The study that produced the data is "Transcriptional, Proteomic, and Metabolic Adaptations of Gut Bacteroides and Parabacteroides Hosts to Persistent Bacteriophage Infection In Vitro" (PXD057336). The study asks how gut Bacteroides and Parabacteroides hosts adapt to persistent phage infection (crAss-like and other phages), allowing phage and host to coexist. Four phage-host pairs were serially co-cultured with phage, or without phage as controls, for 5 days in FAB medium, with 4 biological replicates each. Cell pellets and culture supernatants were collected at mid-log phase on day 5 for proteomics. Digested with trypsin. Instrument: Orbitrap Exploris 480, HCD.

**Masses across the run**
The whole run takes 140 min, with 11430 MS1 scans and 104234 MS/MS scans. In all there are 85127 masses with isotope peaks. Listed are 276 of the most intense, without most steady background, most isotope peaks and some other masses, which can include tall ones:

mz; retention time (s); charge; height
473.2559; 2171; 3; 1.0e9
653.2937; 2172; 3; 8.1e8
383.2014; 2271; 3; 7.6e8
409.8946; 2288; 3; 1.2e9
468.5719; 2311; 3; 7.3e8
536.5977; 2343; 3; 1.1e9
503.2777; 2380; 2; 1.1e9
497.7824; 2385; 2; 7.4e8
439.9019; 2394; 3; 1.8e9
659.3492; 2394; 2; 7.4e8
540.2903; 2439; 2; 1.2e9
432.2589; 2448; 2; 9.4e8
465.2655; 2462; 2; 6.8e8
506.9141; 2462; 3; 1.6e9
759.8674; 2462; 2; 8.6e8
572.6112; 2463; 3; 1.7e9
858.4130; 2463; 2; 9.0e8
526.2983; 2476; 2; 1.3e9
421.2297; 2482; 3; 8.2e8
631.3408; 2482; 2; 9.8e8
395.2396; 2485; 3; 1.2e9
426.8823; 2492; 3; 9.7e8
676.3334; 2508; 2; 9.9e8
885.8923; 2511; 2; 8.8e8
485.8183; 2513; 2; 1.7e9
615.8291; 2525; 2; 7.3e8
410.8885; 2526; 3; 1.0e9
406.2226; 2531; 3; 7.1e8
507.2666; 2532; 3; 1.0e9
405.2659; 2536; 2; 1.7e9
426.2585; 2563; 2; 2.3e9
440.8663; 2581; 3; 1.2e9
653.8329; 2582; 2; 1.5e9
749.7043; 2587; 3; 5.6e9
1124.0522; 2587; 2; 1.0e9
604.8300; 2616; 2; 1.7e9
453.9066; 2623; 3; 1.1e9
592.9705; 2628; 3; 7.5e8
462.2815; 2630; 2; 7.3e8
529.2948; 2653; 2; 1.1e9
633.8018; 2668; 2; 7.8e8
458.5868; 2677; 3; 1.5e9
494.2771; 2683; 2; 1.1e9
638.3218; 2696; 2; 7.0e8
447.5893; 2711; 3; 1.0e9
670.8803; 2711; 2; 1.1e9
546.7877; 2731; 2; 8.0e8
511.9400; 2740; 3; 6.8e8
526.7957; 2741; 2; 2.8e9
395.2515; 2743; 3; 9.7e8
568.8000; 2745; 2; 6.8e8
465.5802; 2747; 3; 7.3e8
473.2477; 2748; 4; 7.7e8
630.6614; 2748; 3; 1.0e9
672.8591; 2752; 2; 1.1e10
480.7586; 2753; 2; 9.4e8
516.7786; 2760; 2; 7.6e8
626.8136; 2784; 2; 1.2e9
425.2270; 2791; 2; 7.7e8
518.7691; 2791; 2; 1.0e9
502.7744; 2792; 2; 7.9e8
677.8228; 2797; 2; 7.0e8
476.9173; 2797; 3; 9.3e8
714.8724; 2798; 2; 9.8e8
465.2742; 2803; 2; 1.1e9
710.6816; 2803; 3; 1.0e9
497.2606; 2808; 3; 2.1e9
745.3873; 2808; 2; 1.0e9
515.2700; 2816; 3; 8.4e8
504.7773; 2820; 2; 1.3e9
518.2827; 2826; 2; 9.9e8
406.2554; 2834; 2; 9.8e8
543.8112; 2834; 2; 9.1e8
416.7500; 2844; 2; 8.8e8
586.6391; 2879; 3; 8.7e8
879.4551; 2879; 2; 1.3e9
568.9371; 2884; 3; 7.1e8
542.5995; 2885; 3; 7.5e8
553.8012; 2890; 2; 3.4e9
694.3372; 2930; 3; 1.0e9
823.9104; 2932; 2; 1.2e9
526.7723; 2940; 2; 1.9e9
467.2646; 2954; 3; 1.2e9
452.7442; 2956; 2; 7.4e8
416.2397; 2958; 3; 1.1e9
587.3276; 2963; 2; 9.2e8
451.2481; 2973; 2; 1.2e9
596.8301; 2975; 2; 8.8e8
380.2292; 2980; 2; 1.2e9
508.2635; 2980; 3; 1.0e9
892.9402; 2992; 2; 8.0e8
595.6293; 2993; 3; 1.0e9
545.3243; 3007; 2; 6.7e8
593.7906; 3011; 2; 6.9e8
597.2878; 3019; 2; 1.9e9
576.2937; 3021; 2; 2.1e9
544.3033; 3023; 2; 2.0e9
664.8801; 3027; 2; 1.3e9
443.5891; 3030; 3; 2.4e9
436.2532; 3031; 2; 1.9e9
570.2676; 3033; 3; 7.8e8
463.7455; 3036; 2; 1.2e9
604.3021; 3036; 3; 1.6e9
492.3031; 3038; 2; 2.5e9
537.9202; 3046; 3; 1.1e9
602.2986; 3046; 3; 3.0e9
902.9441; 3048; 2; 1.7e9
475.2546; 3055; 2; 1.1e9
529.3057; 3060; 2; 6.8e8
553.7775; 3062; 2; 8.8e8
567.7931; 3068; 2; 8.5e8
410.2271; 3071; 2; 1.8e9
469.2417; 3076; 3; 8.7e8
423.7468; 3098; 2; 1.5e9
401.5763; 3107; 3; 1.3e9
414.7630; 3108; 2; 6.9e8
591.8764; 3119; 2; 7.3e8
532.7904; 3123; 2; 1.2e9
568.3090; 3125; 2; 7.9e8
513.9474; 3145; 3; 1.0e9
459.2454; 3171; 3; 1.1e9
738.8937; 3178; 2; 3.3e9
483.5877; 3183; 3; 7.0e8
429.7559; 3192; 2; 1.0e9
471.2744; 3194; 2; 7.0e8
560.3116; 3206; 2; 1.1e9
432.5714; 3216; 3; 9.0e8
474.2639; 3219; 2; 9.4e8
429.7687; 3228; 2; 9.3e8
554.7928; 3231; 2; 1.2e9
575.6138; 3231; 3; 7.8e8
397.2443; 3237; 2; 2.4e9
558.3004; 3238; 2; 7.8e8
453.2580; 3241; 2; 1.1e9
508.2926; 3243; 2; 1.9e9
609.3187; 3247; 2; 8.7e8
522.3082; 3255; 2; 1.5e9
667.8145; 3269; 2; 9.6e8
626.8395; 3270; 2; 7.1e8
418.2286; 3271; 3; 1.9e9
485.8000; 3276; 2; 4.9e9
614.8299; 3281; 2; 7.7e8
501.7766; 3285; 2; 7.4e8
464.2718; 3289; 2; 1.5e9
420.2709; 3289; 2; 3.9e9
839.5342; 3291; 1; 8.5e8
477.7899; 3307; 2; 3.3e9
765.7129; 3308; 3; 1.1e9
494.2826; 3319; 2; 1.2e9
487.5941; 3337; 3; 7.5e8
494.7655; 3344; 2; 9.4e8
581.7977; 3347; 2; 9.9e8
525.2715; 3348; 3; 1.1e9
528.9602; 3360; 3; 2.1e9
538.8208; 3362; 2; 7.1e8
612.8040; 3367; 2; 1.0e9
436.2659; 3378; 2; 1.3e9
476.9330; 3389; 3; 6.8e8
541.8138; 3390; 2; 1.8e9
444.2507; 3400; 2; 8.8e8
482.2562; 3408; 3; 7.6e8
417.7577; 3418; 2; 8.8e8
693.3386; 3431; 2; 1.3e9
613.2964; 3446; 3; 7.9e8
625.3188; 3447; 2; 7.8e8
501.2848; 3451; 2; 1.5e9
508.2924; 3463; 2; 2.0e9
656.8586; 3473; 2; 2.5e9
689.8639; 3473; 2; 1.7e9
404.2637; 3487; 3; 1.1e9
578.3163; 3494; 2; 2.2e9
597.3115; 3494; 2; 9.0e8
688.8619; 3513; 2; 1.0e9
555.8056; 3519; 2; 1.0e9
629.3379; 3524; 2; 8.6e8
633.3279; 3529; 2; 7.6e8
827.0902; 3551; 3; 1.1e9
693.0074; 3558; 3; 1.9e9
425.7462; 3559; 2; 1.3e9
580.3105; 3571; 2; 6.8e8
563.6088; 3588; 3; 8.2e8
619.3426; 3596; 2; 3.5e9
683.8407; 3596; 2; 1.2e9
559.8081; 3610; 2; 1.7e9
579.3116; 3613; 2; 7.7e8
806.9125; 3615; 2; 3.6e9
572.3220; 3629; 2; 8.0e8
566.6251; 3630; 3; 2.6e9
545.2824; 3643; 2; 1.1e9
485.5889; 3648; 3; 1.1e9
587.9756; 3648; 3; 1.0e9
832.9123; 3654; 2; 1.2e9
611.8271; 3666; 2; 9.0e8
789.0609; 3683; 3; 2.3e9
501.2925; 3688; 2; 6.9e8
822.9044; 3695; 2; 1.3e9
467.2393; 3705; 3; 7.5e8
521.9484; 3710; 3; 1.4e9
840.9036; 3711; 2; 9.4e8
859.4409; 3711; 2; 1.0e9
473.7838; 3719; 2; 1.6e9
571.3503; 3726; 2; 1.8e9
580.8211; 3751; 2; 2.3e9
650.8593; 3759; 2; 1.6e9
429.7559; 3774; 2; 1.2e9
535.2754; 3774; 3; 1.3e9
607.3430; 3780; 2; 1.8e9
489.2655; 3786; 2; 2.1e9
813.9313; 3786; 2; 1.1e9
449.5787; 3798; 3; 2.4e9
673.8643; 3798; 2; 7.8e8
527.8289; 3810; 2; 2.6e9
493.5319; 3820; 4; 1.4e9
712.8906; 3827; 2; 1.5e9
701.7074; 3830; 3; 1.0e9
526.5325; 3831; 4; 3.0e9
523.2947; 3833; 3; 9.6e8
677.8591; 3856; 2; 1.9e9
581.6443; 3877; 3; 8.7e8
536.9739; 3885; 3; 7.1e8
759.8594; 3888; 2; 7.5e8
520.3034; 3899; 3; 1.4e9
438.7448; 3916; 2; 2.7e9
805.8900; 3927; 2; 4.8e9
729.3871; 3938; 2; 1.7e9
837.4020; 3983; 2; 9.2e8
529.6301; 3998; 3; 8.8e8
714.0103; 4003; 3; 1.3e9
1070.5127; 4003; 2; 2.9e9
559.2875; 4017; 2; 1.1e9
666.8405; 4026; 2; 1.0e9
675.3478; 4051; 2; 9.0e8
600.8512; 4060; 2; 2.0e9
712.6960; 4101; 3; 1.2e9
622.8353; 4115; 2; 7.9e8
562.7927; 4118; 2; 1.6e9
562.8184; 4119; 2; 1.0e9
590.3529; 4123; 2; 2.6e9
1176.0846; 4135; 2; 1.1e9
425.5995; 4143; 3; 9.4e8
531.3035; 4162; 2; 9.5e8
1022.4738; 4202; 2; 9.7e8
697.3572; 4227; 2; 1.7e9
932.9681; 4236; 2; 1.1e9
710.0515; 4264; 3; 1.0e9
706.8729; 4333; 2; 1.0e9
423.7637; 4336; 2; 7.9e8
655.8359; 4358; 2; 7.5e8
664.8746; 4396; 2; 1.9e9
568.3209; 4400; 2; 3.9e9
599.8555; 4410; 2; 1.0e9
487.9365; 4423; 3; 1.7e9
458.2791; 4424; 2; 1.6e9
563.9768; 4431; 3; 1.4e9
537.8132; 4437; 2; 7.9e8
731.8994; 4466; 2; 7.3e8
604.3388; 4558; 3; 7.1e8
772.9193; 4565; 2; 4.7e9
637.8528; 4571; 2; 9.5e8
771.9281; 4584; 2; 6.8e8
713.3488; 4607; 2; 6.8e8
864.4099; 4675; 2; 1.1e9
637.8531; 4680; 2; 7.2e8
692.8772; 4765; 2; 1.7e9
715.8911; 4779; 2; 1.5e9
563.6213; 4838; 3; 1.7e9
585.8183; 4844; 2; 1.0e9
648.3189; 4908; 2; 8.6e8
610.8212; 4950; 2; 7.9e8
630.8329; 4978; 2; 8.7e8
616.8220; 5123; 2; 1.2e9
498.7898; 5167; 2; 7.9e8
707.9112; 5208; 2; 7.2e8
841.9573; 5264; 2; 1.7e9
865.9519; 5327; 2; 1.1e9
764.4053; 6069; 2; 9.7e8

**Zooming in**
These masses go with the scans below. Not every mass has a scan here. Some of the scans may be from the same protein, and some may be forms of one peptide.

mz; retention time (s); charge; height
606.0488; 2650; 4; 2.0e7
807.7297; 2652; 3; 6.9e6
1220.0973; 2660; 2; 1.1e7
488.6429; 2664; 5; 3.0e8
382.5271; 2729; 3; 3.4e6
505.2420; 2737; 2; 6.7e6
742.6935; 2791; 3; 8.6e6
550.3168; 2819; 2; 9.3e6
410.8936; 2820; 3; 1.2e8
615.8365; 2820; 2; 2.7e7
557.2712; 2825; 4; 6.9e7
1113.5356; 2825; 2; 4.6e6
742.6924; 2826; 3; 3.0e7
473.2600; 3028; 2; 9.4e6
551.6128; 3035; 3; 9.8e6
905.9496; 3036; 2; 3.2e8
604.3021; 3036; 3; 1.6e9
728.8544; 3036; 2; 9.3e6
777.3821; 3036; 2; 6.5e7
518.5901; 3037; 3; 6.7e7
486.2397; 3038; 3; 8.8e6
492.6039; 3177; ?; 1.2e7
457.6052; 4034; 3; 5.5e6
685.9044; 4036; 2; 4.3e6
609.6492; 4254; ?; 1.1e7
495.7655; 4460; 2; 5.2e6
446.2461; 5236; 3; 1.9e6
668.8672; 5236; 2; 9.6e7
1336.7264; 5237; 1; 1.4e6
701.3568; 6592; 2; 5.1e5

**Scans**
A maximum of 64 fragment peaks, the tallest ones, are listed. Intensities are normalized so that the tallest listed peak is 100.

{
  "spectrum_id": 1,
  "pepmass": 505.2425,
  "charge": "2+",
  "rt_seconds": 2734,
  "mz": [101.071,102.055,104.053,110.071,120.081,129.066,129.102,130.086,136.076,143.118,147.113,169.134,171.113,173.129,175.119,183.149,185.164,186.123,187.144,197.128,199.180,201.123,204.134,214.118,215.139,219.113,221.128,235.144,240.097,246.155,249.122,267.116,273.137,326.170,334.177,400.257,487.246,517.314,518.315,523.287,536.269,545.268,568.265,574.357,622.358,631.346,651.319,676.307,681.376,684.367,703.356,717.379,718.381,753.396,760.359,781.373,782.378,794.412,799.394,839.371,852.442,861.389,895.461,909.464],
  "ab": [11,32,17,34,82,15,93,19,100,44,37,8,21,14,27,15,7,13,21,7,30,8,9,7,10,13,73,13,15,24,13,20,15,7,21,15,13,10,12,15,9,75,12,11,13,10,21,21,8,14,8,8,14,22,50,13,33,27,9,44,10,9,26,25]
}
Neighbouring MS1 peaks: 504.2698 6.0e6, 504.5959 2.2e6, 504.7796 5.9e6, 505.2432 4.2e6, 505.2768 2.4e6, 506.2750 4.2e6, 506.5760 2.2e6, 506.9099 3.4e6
Annotated peaks: 175.119 y1 +R, 246.155 y2 +A, 545.268 y5 +PSD, 273.137 y5^2, 676.307 y6 +M, 839.371 y7 +Y, 171.113 b2 +AV, 334.177 b3 +Y, 143.118 a2, 104.053 imm M, 136.076 imm Y
Best candidate: AVYMPSDAR, probability 99%

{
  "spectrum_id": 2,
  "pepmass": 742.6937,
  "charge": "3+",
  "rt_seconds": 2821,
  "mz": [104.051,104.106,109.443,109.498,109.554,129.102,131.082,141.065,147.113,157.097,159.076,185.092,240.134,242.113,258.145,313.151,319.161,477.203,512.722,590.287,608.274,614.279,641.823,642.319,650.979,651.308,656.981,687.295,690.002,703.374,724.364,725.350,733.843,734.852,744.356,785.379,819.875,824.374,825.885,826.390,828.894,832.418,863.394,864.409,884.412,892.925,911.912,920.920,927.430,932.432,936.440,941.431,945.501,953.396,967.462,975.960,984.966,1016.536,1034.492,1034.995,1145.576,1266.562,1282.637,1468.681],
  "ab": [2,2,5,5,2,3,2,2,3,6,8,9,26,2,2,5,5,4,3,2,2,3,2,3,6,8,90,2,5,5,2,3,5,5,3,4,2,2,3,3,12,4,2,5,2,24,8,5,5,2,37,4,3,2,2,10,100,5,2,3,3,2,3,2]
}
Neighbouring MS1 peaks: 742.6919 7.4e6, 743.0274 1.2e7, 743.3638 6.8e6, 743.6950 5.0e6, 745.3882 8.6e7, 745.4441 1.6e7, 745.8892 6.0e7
Annotated peaks: 147.113 y1 +K, 319.161 y3 +GD, 590.287 y5 +RD, 703.374 y6 +L, 832.418 y7 +E, 945.501 y8 +L, 1016.536 y9 +A, 1145.576 y10 +E, 1282.637 y11 +H, 641.823 y11^2, 734.852 y13^2 +GE, 785.379 y14^2 +T, 828.894 y15^2 +S, 864.409 y16^2 +A, 892.925 y17^2 +G, 936.440 y18^2 +S, 984.966 y19^2 +P, 656.981 y19^3, 1034.492 y20^2 +V, 690.002 y20^3, 159.076 b2 +AS, 258.145 b3 +V, 129.102 y1-H2O, 884.412 y17-NH3^2, 927.430 y18-H2O^2, 975.960 y19-H2O^2, 141.065 b2-H2O, 240.134 b3-H2O, 131.082 a2, 157.097 int PS-CO, 185.092 int PS, 242.113 int PSG, 313.151 int PSGA, 642.319 y11^2 M+1, 1034.995 y20^2 M+1
Best candidate: ASVPSGASTGEHEALELRDGDK, probability 99%

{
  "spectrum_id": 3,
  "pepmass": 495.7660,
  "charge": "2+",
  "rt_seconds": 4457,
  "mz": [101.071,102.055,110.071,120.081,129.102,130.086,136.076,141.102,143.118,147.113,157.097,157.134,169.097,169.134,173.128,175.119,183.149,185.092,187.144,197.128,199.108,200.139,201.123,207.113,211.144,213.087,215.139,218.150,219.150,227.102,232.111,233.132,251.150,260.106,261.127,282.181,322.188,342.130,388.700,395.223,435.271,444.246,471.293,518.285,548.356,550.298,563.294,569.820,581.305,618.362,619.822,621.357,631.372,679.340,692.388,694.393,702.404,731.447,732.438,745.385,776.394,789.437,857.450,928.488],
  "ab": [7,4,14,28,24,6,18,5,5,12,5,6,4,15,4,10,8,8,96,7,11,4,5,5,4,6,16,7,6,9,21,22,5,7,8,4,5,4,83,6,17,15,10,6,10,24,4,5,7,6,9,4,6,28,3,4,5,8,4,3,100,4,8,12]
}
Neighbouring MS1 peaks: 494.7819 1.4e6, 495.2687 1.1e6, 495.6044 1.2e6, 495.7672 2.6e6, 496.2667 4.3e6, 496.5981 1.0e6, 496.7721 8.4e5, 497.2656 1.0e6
Annotated peaks: 175.119 y1 +R, 322.188 y2 +F, 435.271 y3 +L, 550.298 y4 +D, 679.340 y5 +E, 776.394 y6 +P, 388.700 y6^2, 215.139 b2 +TI, 197.128 b2-H2O, 187.144 a2, 183.149 int IP-CO, 199.108 int PE-CO, 211.144 int IP, 227.102 int PE, 342.130 int PED, 102.055 imm E, 120.081 imm F
Best candidate: TIPEDLFR, probability 99%
Probable co-eluting peptide: M[Oxidation]ISPLAYIHPEAK, charge 3, m/z 495.93; its peaks: 147.113 y1, 218.150 y2, 261.127 b2, 444.246 y4, 581.305 y5, 694.393 y6, 857.450 y7, 928.488 y8

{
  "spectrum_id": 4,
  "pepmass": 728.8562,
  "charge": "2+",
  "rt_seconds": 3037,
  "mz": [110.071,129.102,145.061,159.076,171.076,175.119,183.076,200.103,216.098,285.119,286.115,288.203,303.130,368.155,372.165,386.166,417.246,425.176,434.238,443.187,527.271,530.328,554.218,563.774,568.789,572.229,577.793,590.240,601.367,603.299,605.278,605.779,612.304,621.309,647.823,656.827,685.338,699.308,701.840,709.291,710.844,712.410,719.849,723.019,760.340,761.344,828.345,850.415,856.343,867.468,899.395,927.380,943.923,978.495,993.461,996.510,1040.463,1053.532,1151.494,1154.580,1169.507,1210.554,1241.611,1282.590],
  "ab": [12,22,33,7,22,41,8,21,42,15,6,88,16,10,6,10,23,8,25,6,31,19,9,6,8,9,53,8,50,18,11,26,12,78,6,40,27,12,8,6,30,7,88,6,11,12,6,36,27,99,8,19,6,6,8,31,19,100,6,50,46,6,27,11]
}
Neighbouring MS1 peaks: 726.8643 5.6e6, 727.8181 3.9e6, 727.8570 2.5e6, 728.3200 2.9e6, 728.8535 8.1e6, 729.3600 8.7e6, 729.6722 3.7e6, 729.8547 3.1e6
Annotated peaks: 175.119 y1 +R, 288.203 y2 +L, 417.246 y3 +E, 530.328 y4 +L, 601.367 y5 +A, 867.468 y7 +HE, 434.238 y7^2, 996.510 y8 +E, 1053.532 y9 +G, 527.271 y9^2, 1154.580 y10 +T, 577.793 y10^2, 1241.611 y11 +S, 621.309 y11^2, 656.827 y12^2 +A, 685.338 y13^2 +G, 145.061 b2 +SG, 216.098 b3 +A, 303.130 b4 +S, 590.240 b7 +TGE, 856.343 b9 +HE, 927.380 b10 +A, 1040.463 b11 +L, 1169.507 b12 +E, 1282.590 b13 +L, 978.495 y8-H2O, 568.789 y10-H2O^2, 612.304 y11-H2O^2, 647.823 y12-H2O^2, 285.119 b4-H2O, 386.166 b5-H2O, 443.187 b6-H2O, 572.229 b7-H2O, 709.291 b8-H2O, 1151.494 b12-H2O, 828.345 a9, 719.849 p-H2O^2, 159.076 int AS, 425.176 int TGEH, 110.071 imm H
Best candidate: SGASTGEHEALELR, probability 99%

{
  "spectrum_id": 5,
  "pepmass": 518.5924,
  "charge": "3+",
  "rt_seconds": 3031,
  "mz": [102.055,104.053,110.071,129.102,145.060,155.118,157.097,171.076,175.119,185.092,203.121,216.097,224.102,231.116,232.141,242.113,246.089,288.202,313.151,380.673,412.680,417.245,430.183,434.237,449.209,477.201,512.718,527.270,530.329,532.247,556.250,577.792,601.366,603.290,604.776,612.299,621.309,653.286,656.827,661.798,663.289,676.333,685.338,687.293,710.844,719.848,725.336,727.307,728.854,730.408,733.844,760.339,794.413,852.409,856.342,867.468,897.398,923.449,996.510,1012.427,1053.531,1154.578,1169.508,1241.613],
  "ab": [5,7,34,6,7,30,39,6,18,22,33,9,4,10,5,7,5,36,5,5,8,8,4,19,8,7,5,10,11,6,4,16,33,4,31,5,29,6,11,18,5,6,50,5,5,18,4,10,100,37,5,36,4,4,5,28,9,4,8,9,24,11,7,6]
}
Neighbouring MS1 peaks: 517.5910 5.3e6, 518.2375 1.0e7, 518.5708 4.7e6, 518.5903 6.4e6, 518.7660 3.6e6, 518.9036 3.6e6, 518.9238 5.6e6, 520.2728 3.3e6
Relative to scan 4, this peptide measures about 97.06 Da heavier. The two peak together, so the shorter may have broken off the longer in the ion source. Recurring here: scan 4's y9, y9^2, y10, y10^2, y11, y11^2, y12^2 and y13^2. Shifted by that mass: scan 4's b2 to 242.113 (b3 here), b3 to 313.151 (b4 here), b7 to 687.293 (b8 here).
Annotated peaks: 175.119 y1 +R, 288.202 y2 +L, 417.245 y3 +E, 530.329 y4 +L, 601.366 y5 +A, 730.408 y6 +E, 867.468 y7 +H, 434.237 y7^2, 996.510 y8 +E, 1053.531 y9 +G, 527.270 y9^2, 1154.578 y10 +T, 577.792 y10^2, 1241.613 y11 +S, 621.309 y11^2, 656.827 y12^2 +A, 685.338 y13^2 +G, 728.854 y14^2 +S, 185.092 b2 +PS, 242.113 b3 +G, 313.151 b4 +A, 687.293 b8, 412.680 b9^2 +H, 477.201 b10^2 +E, 512.718 b11^2 +A, 612.299 y11-H2O^2, 676.333 y13-H2O^2, 719.848 y14-H2O^2, 224.102 b3-H2O, 157.097 a2, 145.060 int SG, 216.097 int SGA, 102.055 imm E, 110.071 imm H
Best candidate: PSGASTGEHEALELR, probability 99%

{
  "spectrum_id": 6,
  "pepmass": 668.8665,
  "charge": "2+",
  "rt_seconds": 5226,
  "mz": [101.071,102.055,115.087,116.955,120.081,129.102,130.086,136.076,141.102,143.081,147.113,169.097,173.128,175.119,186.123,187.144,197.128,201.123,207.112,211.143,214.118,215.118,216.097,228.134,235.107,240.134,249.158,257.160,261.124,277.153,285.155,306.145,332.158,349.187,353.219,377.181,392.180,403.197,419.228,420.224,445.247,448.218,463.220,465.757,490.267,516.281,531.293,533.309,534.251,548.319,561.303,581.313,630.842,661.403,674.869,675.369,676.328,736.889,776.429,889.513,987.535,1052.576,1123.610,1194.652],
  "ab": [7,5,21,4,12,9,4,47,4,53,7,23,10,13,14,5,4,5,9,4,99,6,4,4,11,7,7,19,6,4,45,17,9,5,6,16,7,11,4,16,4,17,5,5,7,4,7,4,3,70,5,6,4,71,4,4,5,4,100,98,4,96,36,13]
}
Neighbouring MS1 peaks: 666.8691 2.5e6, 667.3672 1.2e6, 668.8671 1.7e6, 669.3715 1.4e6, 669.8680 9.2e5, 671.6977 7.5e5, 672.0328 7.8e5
Annotated peaks: 175.119 y1 +R, 548.319 y4 +PLY, 661.403 y5 +I, 776.429 y6 +D, 889.513 y7 +L, 1052.576 y8 +Y, 1123.610 y9 +A, 1194.652 y10 +A, 143.081 b2 +AA, 214.118 b3 +A, 285.155 b4 +A, 448.218 b5 +Y, 561.303 b6 +L, 676.328 b7 +D, 531.293 y4-NH3, 115.087 a2, 186.123 a3, 257.160 a4, 420.224 a5, 533.309 a6, 207.112 int AY-CO, 211.143 int IP, 235.107 int AY, 249.158 int YL-CO, 277.153 int YL, 306.145 int AAY, 377.181 int AAAY, 392.180 int YLD, 419.228 int AAYL, 463.220 int AYLD, 136.076 imm Y
Best candidate: AAAAYLDIPLYR, probability 99%

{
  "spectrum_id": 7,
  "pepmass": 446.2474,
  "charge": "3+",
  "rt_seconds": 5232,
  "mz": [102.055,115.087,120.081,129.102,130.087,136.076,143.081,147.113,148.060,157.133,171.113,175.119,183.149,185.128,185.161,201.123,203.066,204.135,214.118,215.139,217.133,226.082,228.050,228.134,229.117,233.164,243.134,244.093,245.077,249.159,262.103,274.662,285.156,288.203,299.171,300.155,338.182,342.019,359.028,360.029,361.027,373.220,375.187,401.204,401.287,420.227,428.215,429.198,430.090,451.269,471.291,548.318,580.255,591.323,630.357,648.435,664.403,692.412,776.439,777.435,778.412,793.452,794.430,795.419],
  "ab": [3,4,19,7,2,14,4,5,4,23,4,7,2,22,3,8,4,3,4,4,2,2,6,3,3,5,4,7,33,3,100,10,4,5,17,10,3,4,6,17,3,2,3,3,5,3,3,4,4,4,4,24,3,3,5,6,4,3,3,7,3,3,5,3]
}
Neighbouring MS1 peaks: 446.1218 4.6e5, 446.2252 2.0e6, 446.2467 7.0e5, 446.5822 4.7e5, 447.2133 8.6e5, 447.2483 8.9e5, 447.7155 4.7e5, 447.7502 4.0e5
The same neutral mass as scan 6, in a different charge state and at about the same time. Shared peaks include that scan's b2, b3, b4, y1 and y4.
Annotated peaks: 175.119 y1 +R, 338.182 y2 +Y, 451.269 y3 +L, 548.318 y4 +P, 274.662 y4^2, 143.081 b2 +AA, 214.118 b3 +A, 285.156 b4 +A, 115.087 a2, 136.076 imm Y
Best candidate: AAAAYLDIPLYR, probability 99%

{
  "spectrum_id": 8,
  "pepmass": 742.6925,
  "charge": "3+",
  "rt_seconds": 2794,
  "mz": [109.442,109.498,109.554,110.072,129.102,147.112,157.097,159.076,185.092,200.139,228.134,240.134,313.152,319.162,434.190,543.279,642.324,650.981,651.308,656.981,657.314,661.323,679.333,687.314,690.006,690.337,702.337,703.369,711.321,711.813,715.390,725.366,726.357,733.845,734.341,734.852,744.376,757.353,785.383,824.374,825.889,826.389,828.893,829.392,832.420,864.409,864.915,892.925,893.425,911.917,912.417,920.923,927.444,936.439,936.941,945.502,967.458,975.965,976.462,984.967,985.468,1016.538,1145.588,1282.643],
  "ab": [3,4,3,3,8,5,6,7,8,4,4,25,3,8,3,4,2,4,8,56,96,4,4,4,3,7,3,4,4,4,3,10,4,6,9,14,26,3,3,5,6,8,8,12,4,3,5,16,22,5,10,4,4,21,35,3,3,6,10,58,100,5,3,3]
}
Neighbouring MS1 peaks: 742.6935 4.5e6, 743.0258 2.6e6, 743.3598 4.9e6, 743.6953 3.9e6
The same precursor as scan 2 and at about the same time. Recurring here: scan 2's y14^2, y15^2, y16^2, y17^2, y18^2, y19^2, y19^3 and y20^3.
Annotated peaks: 147.112 y1 +K, 319.162 y3 +GD, 434.190 y4 +D, 703.369 y6 +LR, 832.420 y7 +E, 945.502 y8 +L, 1016.538 y9 +A, 1145.588 y10 +E, 1282.643 y11 +H, 734.852 y13^2 +GE, 785.383 y14^2 +T, 828.893 y15^2 +S, 864.409 y16^2 +A, 892.925 y17^2 +G, 936.439 y18^2 +S, 984.967 y19^2 +P, 656.981 y19^3, 690.006 y20^3 +V, 159.076 b2 +AS, 657.314 b8, 129.102 y1-H2O, 927.444 y18-H2O^2, 975.965 y19-H2O^2, 976.462 y19-NH3^2, 240.134 b3-H2O, 157.097 int PS-CO, 185.092 int PS, 313.152 int PSGA, 110.072 imm H, 690.337 y20^3 M+1, 829.392 y15^2 M+1, 864.915 y16^2 M+1, 893.425 y17^2 M+1, 936.941 y18^2 M+1, 985.468 y19^2 M+1
Best candidate: ASVPSGASTGEHEALELRDGDK, probability 99%

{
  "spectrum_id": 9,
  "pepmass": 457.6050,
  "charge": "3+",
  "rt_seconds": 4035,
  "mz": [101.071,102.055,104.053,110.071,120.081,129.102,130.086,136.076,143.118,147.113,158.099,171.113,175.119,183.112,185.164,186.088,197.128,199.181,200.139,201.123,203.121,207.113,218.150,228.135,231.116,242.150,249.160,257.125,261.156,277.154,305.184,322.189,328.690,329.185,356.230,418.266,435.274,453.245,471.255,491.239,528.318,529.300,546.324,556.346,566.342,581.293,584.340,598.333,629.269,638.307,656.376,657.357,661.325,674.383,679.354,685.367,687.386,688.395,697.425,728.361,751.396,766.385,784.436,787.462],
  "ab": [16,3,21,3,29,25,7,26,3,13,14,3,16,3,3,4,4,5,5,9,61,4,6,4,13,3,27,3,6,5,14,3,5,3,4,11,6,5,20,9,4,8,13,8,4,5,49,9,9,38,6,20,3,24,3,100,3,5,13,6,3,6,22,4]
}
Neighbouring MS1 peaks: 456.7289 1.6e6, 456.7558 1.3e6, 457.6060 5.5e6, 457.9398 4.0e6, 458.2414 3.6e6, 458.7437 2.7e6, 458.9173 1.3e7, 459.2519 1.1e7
Annotated peaks: 147.113 y1 +K, 218.150 y2 +A, 305.184 y3 +S, 418.266 y4 +I, 546.324 y5 +Q, 674.383 y6 +Q, 787.462 y7 +L, 356.230 b4, 471.255 b5 +D, 584.340 b6 +L, 697.425 b7 +L, 129.102 y1-H2O, 130.086 y1-NH3, 200.139 y2-H2O, 201.123 y2-NH3, 528.318 y5-H2O, 529.300 y5-NH3, 656.376 y6-H2O, 657.357 y6-NH3, 328.690 y6-H2O^2, 329.185 y6-NH3^2, 453.245 b5-H2O, 556.346 a6, 228.135 int GGI, 101.071 imm Q
Best candidate: KGGIDLLQQISAK, probability 99%
Probable co-eluting peptide: MVSYLFR, charge 2, m/z 458.24; its peaks: 175.119 y1, 231.116 b2, 322.189 y2, 435.274 y3, 598.333 y4, 685.367 y5, 784.436 y6

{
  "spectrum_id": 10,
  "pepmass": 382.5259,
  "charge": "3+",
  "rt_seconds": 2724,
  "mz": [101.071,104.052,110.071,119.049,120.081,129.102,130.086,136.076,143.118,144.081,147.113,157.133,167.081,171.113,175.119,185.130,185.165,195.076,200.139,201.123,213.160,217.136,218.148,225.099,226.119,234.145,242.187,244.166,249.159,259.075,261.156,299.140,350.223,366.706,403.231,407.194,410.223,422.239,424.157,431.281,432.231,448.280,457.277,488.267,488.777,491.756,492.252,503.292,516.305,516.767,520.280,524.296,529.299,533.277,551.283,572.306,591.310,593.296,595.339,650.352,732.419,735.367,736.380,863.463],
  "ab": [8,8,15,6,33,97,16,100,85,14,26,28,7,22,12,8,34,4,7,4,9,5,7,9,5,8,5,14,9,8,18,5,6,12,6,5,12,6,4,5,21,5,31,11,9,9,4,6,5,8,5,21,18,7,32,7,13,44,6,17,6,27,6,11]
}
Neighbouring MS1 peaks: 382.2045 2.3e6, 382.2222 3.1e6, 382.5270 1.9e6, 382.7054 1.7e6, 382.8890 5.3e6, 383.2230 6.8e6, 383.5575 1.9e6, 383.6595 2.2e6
Annotated peaks: 147.113 y1 +K, 234.145 y2 +S, 448.280 y4 +TI, 595.339 y5 +F, 366.706 y6^2 +H, 410.223 y7^2 +S, 491.756 y8^2 +Y, 129.102 y1-H2O, 130.086 y1-NH3, 299.140 a2, 110.071 imm H, 120.081 imm F, 136.076 imm Y
Best candidate: YYSHFTISK, probability 95%
Probable co-eluting peptide: VALKYDPVNK, charge 3, m/z 382.89; its peaks: 171.113 b2, 261.156 y2, 457.277 y4, 572.306 y5, 735.367 y6, 863.463 y7

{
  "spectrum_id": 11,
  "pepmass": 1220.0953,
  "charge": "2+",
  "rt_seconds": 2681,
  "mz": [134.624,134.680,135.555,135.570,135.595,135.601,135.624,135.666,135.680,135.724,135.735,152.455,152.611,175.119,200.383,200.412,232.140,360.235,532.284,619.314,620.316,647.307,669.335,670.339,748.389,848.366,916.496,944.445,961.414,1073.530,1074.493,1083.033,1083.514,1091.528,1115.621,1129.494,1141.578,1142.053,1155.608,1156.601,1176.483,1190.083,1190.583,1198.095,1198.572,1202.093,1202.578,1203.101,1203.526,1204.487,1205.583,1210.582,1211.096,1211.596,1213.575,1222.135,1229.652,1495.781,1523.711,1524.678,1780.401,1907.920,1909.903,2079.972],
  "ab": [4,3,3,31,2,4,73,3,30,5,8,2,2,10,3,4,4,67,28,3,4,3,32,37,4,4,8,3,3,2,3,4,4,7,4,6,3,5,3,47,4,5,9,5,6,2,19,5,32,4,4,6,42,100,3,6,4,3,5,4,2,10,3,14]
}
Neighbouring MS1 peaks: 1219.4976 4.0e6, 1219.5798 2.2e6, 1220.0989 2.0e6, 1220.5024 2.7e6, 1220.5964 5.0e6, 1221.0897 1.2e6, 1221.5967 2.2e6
Relative to scan 2, this peptide measures about 213.12 Da heavier. Shifted by that mass: scan 2's y1 to 360.235 (y3 here), y3 to 532.284 (y5 here), y6 to 916.496 (y8 here), y9 to 1229.652 (y11 here), y11 to 1495.781 (y13 here).
Annotated peaks: 175.119 y1 +R, 232.140 y2 +G, 360.235 y3 +K, 532.284 y5 +GD, 647.307 y6 +D, 916.496 y8 +LR, 1229.652 y11 +ALE, 1495.781 y13 +HE, 748.389 y13^2, 1091.528 y21^2, 944.445 b11, 1523.711 b16, 1907.920 b19 +LRD, 2079.972 b21 +GD, 1141.578 y10-NH3, 1083.033 y21-NH3^2, 1211.096 p-H2O^2, 1211.596 p-NH3^2
Best candidate: ASVPSGASTGEHEALELRDGDKGR, probability 90%

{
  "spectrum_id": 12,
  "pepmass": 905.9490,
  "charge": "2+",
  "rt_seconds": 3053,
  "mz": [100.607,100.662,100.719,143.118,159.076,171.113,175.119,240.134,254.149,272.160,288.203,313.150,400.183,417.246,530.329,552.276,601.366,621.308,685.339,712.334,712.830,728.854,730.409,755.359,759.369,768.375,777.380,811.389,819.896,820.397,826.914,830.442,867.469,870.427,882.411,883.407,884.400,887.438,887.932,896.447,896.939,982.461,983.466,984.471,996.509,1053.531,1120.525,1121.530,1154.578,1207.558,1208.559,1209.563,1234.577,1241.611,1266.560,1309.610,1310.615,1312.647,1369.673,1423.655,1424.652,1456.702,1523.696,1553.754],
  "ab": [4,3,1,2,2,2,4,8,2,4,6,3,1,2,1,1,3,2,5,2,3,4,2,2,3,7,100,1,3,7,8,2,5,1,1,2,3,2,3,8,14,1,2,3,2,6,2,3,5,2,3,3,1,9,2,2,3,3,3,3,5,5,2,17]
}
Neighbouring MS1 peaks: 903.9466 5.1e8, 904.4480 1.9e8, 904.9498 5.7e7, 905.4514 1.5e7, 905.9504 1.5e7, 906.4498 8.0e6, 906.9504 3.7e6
Relative to scan 5, the neutral mass is about 257.13 Da heavier. The two peak together, so the shorter may have broken off the longer in the ion source. Recurring here: that scan's y7, y8, y9, y10, y11, y11^2, y13^2 and y14^2.
Annotated peaks: 175.119 y1 +R, 288.203 y2 +L, 417.246 y3 +E, 530.329 y4 +L, 601.366 y5 +A, 730.409 y6 +E, 867.469 y7 +H, 996.509 y8 +E, 1053.531 y9 +G, 1154.578 y10 +T, 1241.611 y11 +S, 621.308 y11^2, 1312.647 y12 +A, 1369.673 y13 +G, 685.339 y13^2, 1456.702 y14 +S, 728.854 y14^2, 1553.754 y15 +P, 777.380 y15^2, 826.914 y16^2 +V, 870.427 y17^2 +S, 159.076 b2 +AS, 1523.696 b16, 768.375 y15-H2O^2, 240.134 b3-H2O, 552.276 b7-H2O, 896.939 p-H2O^2, 313.150 int PSGA, 400.183 int PSGAS
Best candidate: ASVPSGASTGEHEALELR, probability 99%

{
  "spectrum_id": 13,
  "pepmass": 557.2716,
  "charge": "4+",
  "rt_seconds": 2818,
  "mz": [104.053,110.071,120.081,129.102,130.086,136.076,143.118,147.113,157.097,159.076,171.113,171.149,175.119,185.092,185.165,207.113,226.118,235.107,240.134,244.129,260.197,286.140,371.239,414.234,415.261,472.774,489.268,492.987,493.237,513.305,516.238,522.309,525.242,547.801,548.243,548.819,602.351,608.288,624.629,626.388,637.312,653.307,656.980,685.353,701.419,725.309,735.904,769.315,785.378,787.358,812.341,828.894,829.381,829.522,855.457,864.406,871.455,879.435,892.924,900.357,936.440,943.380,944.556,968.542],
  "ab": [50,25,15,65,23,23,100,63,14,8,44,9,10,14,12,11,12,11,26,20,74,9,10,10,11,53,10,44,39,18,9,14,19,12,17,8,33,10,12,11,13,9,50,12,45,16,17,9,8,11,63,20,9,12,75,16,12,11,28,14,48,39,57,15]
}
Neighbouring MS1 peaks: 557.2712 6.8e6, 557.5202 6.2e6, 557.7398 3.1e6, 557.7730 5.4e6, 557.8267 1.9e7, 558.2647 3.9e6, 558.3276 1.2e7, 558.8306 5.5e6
Same neutral mass as scan 8, at another charge and at about the same time. Shared peaks include scan 8's b2, y1, y14^2, y15^2, y16^2, y17^2, y18^2 and y19^3.
Annotated peaks: 147.113 y1 +K, 785.378 y14^2, 828.894 y15^2 +S, 864.406 y16^2 +A, 892.924 y17^2 +G, 936.440 y18^2 +S, 624.629 y18^3, 656.980 y19^3 +P, 492.987 y19^4, 159.076 b2 +AS, 129.102 y1-H2O, 130.086 y1-NH3, 244.129 y2-H2O, 240.134 b3-H2O, 110.071 imm H, 493.237 y19^4 M+1
Best candidate: ASVPSGASTGEHEALELRDGDK, probability 90%
Probable co-eluting peptide: AVDKVLNDIK, charge 2, m/z 557.83; its peaks: 171.113 b2, 260.197 y2, 286.140 b3, 414.234 b4, 489.268 y4, 513.305 b5, 602.351 y5, 626.388 b6, 701.419 y6, 855.457 b8, 968.542 b9

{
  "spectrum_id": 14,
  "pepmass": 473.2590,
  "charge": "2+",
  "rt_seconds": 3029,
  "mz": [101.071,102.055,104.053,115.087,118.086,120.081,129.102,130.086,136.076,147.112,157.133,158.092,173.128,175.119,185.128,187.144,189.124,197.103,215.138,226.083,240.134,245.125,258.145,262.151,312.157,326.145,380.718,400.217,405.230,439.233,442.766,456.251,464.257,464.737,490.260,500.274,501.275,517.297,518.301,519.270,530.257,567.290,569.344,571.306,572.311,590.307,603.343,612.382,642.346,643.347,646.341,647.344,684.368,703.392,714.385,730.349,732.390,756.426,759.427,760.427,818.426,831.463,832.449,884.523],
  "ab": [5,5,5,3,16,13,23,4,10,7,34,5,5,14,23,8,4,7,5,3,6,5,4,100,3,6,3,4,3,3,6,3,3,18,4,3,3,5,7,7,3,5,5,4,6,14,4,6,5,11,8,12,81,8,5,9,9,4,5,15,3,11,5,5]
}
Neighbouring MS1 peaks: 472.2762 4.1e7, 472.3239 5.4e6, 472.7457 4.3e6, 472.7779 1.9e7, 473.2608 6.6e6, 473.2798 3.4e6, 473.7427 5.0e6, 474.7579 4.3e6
Annotated peaks: 175.119 y1 +R, 262.151 y2 +S, 490.260 y4 +LD, 603.343 y5 +I, 732.390 y6 +E, 456.251 b4, 569.344 b5 +L, 684.368 b6 +D, 158.092 y1-NH3, 245.125 y2-NH3, 714.385 y6-H2O, 197.103 b2-NH3, 326.145 b3-NH3, 439.233 b4-NH3, 464.257 p-H2O^2, 102.055 imm E
Best candidate: GREILDSR, probability 99%

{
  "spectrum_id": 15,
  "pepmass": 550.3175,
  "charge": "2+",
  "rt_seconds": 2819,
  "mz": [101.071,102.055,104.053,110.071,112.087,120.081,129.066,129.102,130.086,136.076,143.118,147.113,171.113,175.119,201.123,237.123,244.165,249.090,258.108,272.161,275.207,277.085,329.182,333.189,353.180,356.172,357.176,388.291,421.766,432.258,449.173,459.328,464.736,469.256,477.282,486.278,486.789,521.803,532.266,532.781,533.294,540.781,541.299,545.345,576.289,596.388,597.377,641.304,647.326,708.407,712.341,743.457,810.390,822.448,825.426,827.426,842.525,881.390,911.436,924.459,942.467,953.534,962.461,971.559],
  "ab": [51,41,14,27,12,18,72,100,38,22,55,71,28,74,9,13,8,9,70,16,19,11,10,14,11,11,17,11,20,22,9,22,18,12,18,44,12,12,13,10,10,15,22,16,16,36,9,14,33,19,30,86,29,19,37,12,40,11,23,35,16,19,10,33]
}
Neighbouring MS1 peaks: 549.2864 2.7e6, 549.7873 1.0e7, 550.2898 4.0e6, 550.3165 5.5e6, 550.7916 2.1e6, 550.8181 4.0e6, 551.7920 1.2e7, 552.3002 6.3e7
Annotated peaks: 147.113 y1 +K, 275.207 y2 +K, 388.291 y3 +L, 459.328 y4 +A, 596.388 y5 +H, 743.457 y6 +F, 842.525 y7 +V, 421.766 y7^2, 971.559 y8 +E, 521.803 y9^2 +A, 129.066 b2 +GA, 258.108 b3 +E, 357.176 b4 +V, 641.304 b6 +FH, 712.341 b7 +A, 825.426 b8 +L, 129.102 y1-H2O, 130.086 y1-NH3, 477.282 y8-H2O^2, 101.071 a2, 329.182 a4, 356.172 int FHA, 469.256 int FHAL, 102.055 imm E, 110.071 imm H, 120.081 imm F
Best candidate: GAEVFHALKK, probability 99%

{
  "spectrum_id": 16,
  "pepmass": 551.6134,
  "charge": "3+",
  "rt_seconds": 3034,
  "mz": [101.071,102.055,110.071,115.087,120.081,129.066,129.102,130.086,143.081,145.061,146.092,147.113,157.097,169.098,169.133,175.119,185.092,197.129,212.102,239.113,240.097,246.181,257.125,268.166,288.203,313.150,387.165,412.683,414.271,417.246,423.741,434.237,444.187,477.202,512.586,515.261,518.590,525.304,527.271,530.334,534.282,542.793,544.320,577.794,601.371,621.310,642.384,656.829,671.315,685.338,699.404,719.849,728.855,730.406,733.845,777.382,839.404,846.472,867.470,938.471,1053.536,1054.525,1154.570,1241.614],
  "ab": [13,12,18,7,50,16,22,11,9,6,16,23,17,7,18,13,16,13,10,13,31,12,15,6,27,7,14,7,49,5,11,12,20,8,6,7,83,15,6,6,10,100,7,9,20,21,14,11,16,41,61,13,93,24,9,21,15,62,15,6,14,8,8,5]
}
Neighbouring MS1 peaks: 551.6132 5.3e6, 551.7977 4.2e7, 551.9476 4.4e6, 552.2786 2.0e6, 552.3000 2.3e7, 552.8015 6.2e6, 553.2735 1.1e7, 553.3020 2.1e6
Relative to scan 5, the neutral mass is about 99.06 Da heavier. Shared peaks include that scan's y9^2, y10, y10^2, y11, y11^2, y12^2, y13^2 and y14^2.
Annotated peaks: 175.119 y1 +R, 288.203 y2 +L, 417.246 y3 +E, 530.334 y4 +L, 601.371 y5 +A, 730.406 y6 +E, 867.470 y7 +H, 434.237 y7^2, 1053.536 y9 +GE, 527.271 y9^2, 1154.570 y10 +T, 577.794 y10^2, 1241.614 y11 +S, 621.310 y11^2, 656.829 y12^2 +A, 685.338 y13^2 +G, 728.855 y14^2 +S, 777.382 y15^2 +P, 518.590 y15^3, 197.129 b2 +VP, 719.849 y14-H2O^2, 169.133 a2, 313.150 int PSGA, 102.055 imm E, 110.071 imm H
Best candidate: VPSGASTGEHEALELR, probability 99%

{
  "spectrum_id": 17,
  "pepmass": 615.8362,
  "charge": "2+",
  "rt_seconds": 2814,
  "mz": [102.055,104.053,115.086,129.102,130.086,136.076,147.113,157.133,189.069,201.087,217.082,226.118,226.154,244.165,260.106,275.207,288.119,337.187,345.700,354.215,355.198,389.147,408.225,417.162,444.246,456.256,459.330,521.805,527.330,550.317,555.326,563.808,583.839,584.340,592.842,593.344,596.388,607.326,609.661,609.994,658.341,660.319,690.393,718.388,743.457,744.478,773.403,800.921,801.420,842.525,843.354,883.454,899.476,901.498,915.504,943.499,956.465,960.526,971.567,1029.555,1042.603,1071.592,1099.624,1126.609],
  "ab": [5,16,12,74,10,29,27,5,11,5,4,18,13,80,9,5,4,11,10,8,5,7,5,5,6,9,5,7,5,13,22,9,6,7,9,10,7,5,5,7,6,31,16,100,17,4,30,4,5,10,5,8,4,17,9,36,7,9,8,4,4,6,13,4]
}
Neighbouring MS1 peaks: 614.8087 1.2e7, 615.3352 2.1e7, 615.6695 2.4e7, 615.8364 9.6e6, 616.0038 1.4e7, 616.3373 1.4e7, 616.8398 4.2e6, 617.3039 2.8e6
Compared with scan 15, the neutral mass is about 131.04 Da heavier. The two peak together, so the shorter may have broken off the longer in the ion source. Recurring here: scan 15's y1, y2, y4, y5, y6, y7, y8 and y9^2. Shifted by that mass: that scan's b2 to 260.106 (b3 here), b3 to 389.147 (b4 here), b8 to 956.465 (b9 here).
Annotated peaks: 147.113 y1 +K, 275.207 y2 +K, 459.330 y4 +AL, 596.388 y5 +H, 743.457 y6 +F, 842.525 y7 +V, 971.567 y8 +E, 1042.603 y9 +A, 521.805 y9^2, 1099.624 y10 +G, 550.317 y10^2, 189.069 b2 +MG, 260.106 b3 +A, 389.147 b4 +E, 956.465 b9, 129.102 y1-H2O, 130.086 y1-NH3, 607.326 p-NH3^2, 102.055 imm E, 104.053 imm M
Best candidate: MGAEVFHALKK, probability 99%
Probable co-eluting peptide: AIRDVYPQKISEAEPK, charge 3, m/z 615.33; its peaks: 244.165 y2, 444.246 y4, 456.256 b4, 555.326 b5, 660.319 y6, 718.388 b6, 773.403 y7, 901.498 y8, 943.499 b8, 1029.555 y9, 1071.592 b9, 1126.609 y10

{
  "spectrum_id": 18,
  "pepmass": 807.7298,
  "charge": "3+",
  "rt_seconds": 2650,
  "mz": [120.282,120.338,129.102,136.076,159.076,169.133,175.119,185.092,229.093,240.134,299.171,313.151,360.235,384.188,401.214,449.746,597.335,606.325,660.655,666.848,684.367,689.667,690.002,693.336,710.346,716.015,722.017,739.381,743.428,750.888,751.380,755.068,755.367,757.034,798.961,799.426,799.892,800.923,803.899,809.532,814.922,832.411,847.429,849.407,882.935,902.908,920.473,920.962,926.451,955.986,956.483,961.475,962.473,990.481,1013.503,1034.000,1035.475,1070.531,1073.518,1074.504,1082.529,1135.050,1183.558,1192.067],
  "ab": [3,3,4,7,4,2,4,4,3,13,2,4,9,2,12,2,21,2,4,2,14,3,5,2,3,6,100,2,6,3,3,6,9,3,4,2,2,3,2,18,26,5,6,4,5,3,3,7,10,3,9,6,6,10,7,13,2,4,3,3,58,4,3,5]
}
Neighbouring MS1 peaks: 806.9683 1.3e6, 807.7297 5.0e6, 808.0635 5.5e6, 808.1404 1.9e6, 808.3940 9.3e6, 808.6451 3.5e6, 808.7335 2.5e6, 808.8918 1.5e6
Annotated peaks: 175.119 y1 +R, 360.235 y3 +KG, 449.746 y8^2, 606.325 y11^2 +ALE, 739.381 y13^2 +HE, 803.899 y14^2 +E, 832.411 y15^2 +G, 882.935 y16^2 +T, 926.451 y17^2 +S, 990.481 y19^2 +GA, 1034.000 y20^2 +S, 1082.529 y21^2 +P, 722.017 y21^3, 159.076 b2 +AS, 1073.518 y21-H2O^2, 240.134 b3-H2O, 313.151 int PSGA
Best candidate: ASVPSGASTGEHEALELRDGD[Dehydrated]KGR, probability 40%; ASVPSGASTGEHEALELRD[Dehydrated]GDKGR, probability 40%; none of these, probability 20%

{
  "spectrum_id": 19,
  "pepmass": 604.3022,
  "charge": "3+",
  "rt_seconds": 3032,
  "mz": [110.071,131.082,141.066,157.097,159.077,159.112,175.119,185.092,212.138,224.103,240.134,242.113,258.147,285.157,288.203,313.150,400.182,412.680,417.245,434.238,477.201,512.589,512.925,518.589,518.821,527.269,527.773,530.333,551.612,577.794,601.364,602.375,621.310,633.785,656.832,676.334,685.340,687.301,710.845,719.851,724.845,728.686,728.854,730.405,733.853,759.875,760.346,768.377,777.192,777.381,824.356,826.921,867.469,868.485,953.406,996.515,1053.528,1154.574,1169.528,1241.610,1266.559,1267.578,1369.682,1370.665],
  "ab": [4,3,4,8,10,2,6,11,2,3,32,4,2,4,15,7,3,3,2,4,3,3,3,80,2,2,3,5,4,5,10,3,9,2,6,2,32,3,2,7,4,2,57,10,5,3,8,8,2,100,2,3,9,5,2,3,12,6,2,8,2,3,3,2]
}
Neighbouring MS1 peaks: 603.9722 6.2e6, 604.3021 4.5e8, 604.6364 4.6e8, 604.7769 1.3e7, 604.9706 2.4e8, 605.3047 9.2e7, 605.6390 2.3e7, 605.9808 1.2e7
The same neutral mass as scan 12, at another charge and at about the same time. The peaks in common include scan 12's y10, y11, y11^2, y13, y13^2, y14^2, y15^2 and y16^2.
Annotated peaks: 175.119 y1 +R, 288.203 y2 +L, 417.245 y3 +E, 530.333 y4 +L, 601.364 y5 +A, 730.405 y6 +E, 867.469 y7 +H, 434.238 y7^2, 996.515 y8 +E, 1053.528 y9 +G, 527.269 y9^2, 1154.574 y10 +T, 577.794 y10^2, 1241.610 y11 +S, 621.310 y11^2, 656.832 y12^2 +A, 1369.682 y13 +G, 685.340 y13^2, 728.854 y14^2 +S, 777.381 y15^2 +P, 518.589 y15^3, 826.921 y16^2 +V, 551.612 y16^3, 159.077 b2 +AS, 258.147 b3 +V, 676.334 y13-H2O^2, 719.851 y14-H2O^2, 768.377 y15-H2O^2, 141.066 b2-H2O, 240.134 b3-H2O, 131.082 a2, 157.097 int PS-CO, 185.092 int PS, 224.103 int PSG-H2O, 242.113 int PSG, 313.150 int PSGA, 400.182 int PSGAS, 110.071 imm H, 527.773 y9^2 M+1
Best candidate: ASVPSGASTGEHEALELR, probability 99%

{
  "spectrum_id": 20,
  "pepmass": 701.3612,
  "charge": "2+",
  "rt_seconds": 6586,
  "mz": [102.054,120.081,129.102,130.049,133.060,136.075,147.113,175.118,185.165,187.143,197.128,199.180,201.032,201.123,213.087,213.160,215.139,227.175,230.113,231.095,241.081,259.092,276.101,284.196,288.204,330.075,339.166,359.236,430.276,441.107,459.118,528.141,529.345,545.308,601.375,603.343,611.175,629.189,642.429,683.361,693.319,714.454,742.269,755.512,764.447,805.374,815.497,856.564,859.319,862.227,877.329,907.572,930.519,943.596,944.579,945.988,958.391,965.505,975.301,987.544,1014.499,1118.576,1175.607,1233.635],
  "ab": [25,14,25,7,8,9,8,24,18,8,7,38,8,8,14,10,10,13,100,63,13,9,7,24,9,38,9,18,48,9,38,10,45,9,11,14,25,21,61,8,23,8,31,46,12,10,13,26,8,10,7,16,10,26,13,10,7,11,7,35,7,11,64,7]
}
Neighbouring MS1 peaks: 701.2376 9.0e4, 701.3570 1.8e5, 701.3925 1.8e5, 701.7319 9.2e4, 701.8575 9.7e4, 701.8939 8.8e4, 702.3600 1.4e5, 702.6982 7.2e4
Annotated peaks: 175.118 y1 +R, 288.204 y2 +L, 359.236 y3 +A, 430.276 y4 +A, 529.345 y5 +V, 642.429 y6 +L, 755.512 y7 +L, 856.564 y8 +T, 943.596 y9 +S, 201.032 b2 +C[Pyro-carbamidomethyl]G, 330.075 b3 +E, 459.118 b4 +E, 441.107 b4-H2O, 528.141 b5-H2O, 629.189 b6-H2O, 742.269 b7-H2O, 284.196 int LVA, 102.054 imm E
Best candidate: C[Pyro-carbamidomethyl]GEESTLLVAALR, probability 40%; none of these, probability 60%

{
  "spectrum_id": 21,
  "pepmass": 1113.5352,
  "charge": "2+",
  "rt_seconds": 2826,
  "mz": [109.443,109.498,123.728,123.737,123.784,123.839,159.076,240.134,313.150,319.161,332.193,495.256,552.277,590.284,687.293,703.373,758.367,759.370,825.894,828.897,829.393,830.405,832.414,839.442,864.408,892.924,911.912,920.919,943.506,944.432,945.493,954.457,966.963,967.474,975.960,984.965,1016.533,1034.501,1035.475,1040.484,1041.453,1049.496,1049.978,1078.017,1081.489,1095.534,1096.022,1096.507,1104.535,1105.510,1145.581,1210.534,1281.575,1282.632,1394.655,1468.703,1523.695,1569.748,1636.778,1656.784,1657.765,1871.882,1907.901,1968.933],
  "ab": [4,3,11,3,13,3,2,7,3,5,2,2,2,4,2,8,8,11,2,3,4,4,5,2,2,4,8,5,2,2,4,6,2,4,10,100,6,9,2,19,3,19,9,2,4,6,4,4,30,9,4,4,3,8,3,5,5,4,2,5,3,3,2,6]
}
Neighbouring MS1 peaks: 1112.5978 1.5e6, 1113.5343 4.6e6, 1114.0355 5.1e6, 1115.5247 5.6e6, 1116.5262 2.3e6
Same neutral mass as scan 8, in a different charge state. Recurring here: scan 8's y8, y9, y10, y11, y15^2, y16^2, y17^2 and y19^2.
Annotated peaks: 319.161 y3 +GDK, 590.284 y5 +RD, 703.373 y6 +L, 832.414 y7 +E, 945.493 y8 +L, 1016.533 y9 +A, 1145.581 y10 +E, 1282.632 y11 +H, 1468.703 y13 +GE, 1569.748 y14 +T, 1656.784 y15 +S, 828.897 y15^2, 864.408 y16^2 +A, 892.924 y17^2 +G, 1871.882 y18 +S, 1968.933 y19 +P, 984.965 y19^2, 1034.501 y20^2 +V, 1078.017 y21^2 +S, 159.076 b2 +AS, 758.367 b9, 944.432 b11 +GE, 1081.489 b12 +H, 1210.534 b13 +E, 1281.575 b14 +A, 1394.655 b15 +L, 1523.695 b16 +E, 1636.778 b17 +L, 1907.901 b19 +RD, 954.457 b19^2, 1040.484 b21^2 +GD, 975.960 y19-H2O^2, 240.134 b3-H2O, 552.277 b7-H2O, 1104.535 p-H2O^2, 313.150 int PSGA, 829.393 y15^2 M+1
Best candidate: ASVPSGASTGEHEALELRDGDK, probability 99%

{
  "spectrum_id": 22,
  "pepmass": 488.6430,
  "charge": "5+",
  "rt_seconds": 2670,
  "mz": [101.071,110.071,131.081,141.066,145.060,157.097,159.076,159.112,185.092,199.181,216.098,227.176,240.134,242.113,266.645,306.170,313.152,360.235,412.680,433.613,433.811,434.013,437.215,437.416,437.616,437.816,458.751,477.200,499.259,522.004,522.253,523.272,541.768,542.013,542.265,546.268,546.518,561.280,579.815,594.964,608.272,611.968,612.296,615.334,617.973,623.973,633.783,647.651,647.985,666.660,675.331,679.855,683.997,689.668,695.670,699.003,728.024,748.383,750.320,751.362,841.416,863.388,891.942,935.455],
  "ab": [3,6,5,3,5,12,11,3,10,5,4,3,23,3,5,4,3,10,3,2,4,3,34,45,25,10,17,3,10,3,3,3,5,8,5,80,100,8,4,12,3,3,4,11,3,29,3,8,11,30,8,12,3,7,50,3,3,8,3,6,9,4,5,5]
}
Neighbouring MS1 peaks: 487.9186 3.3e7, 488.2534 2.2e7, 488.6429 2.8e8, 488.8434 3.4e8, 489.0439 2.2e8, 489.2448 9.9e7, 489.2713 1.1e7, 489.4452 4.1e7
Against scan 2, the neutral mass is about 213.12 Da heavier. Shared peaks include that scan's b2. Shifted by that mass, divided by the ion's charge: that scan's y1 to 360.235 (y3 here), y11^2 to 748.383 (y13^2 here), y13^2 to 841.416 (y15^2 here), y14^2 to 891.942 (y16^2 here), y15^2 to 935.455 (y17^2 here).
Annotated peaks: 360.235 y3 +KGR, 266.645 y5^2 +GD, 458.751 y8^2 +LRD, 306.170 y8^3, 523.272 y9^2 +E, 579.815 y10^2 +L, 615.334 y11^2 +A, 679.855 y12^2 +E, 748.383 y13^2 +H, 841.416 y15^2 +GE, 561.280 y15^3, 891.942 y16^2 +T, 594.964 y16^3, 935.455 y17^2 +S, 623.973 y17^3, 647.651 y18^3 +A, 666.660 y19^3 +G, 695.670 y20^3 +S, 728.024 y21^3 +P, 437.215 y21^5, 159.076 b2 +AS, 141.066 b2-H2O, 240.134 b3-H2O, 131.081 a2, 145.060 int SG, 157.097 int PS-CO, 185.092 int PS, 216.098 int SGA, 242.113 int PSG, 313.152 int PSGA, 110.071 imm H, 437.416 y21^5 M+1, 437.616 y21^5 M+2, 437.816 y21^5 M+3, 647.985 y18^3 M+1
Best candidate: ASVPSGASTGEHEALELRDGDKGR, probability 99%

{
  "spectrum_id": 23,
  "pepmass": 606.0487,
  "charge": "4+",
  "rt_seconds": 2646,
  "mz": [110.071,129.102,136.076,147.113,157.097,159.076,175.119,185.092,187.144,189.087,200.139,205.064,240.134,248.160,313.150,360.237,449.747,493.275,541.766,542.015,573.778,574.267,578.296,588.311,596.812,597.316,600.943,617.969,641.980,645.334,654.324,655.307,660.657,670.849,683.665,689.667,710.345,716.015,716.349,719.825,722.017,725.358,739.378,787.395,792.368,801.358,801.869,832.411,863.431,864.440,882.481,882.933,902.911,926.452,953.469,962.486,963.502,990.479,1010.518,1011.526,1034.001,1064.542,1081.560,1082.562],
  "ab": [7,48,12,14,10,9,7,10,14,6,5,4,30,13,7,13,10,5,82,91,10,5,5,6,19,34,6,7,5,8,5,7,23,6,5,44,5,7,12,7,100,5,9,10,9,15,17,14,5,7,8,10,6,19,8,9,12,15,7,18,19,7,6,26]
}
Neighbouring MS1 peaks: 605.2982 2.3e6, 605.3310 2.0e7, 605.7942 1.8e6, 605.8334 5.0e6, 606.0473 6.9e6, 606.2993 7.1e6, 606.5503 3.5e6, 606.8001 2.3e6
Annotated peaks: 175.119 y1 +R, 360.237 y3 +KG, 449.747 y8^2, 670.849 y12^2, 739.378 y13^2 +H, 832.411 y15^2 +GE, 882.933 y16^2 +T, 926.452 y17^2 +S, 617.969 y17^3, 990.479 y19^2 +GA, 660.657 y19^3, 1034.001 y20^2 +S, 689.667 y20^3, 722.017 y21^3 +P, 541.766 y21^4, 159.076 b2 +AS, 240.134 b3-H2O, 313.150 int PSGA, 110.071 imm H, 542.015 y21^4 M+1
Best candidate: ASVPSGASTGEHEALELRDGD[Dehydrated]KGR, probability 20%; ASVPSGASTGEHEALELRD[Dehydrated]GDKGR, probability 20%; none of these, probability 60%

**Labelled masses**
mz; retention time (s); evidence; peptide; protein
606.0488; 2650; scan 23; ASVPSGASTGEHEALELRDGD[Dehydrated]KGR (only a guess); eno, if the peptide is right
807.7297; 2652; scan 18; ASVPSGASTGEHEALELRDGD[Dehydrated]KGR (only a guess); eno, if the peptide is right
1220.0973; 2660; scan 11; ASVPSGASTGEHEALELRDGDKGR; eno
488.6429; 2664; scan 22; ASVPSGASTGEHEALELRDGDKGR; eno
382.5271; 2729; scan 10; YYSHFTISK; Transglutaminase-like superfamily protein (A0A6N2XF73)
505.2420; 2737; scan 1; AVYMPSDAR; Transglutaminase-like superfamily protein (A0A6N2XF73)
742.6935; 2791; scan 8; ASVPSGASTGEHEALELRDGDK; eno
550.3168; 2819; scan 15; GAEVFHALKK; eno
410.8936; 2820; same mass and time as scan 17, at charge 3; MGAEVFHALKK; eno
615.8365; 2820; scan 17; MGAEVFHALKK; eno
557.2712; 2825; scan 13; ASVPSGASTGEHEALELRDGDK; eno
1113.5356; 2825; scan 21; ASVPSGASTGEHEALELRDGDK; eno
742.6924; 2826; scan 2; ASVPSGASTGEHEALELRDGDK; eno
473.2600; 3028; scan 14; GREILDSR; eno
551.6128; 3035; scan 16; VPSGASTGEHEALELR; eno
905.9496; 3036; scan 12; ASVPSGASTGEHEALELR; eno
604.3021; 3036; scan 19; ASVPSGASTGEHEALELR; eno
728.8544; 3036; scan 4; SGASTGEHEALELR; eno
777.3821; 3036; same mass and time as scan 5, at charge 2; PSGASTGEHEALELR; eno
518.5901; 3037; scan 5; PSGASTGEHEALELR; eno
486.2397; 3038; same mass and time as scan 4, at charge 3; SGASTGEHEALELR; eno
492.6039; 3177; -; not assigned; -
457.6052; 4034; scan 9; KGGIDLLQQISAK; Transglutaminase-like superfamily protein (A0A6N2XF73)
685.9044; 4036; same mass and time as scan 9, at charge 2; KGGIDLLQQISAK; Transglutaminase-like superfamily protein (A0A6N2XF73)
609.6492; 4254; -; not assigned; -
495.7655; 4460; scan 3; TIPEDLFR; Transglutaminase-like superfamily protein (A0A6N2XF73)
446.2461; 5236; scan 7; AAAAYLDIPLYR; eno
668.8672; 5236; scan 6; AAAAYLDIPLYR; eno
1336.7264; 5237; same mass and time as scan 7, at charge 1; AAAAYLDIPLYR; eno
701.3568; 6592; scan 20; C[Pyro-carbamidomethyl]GEESTLLVAALR (only a guess); Transglutaminase-like superfamily protein (A0A6N2XF73), if the peptide is right

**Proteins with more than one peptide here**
- Scans 1, 3, 9 and 10: 4 peptides of Transglutaminase-like superfamily protein (BILFYP9_04528, A0A6N2XF73, Bacteroides intestinalis). These scans cover residues 107-114, 162-170, 469-481 and 649-657 of its 887 residues. Scan 20 may belong here too.
- Scans 2, 4, 5, 6, 7, 8, 11, 12, 13, 14, 15, 16, 17, 19, 21 and 22: 10 peptides of Enolase (eno, A0A3E4IMF6, Bacteroides intestinalis). These scans cover residues 8-15, 34-57, 120-131 and 180-190 of its 426 residues. Scans 18 and 23 may belong here too.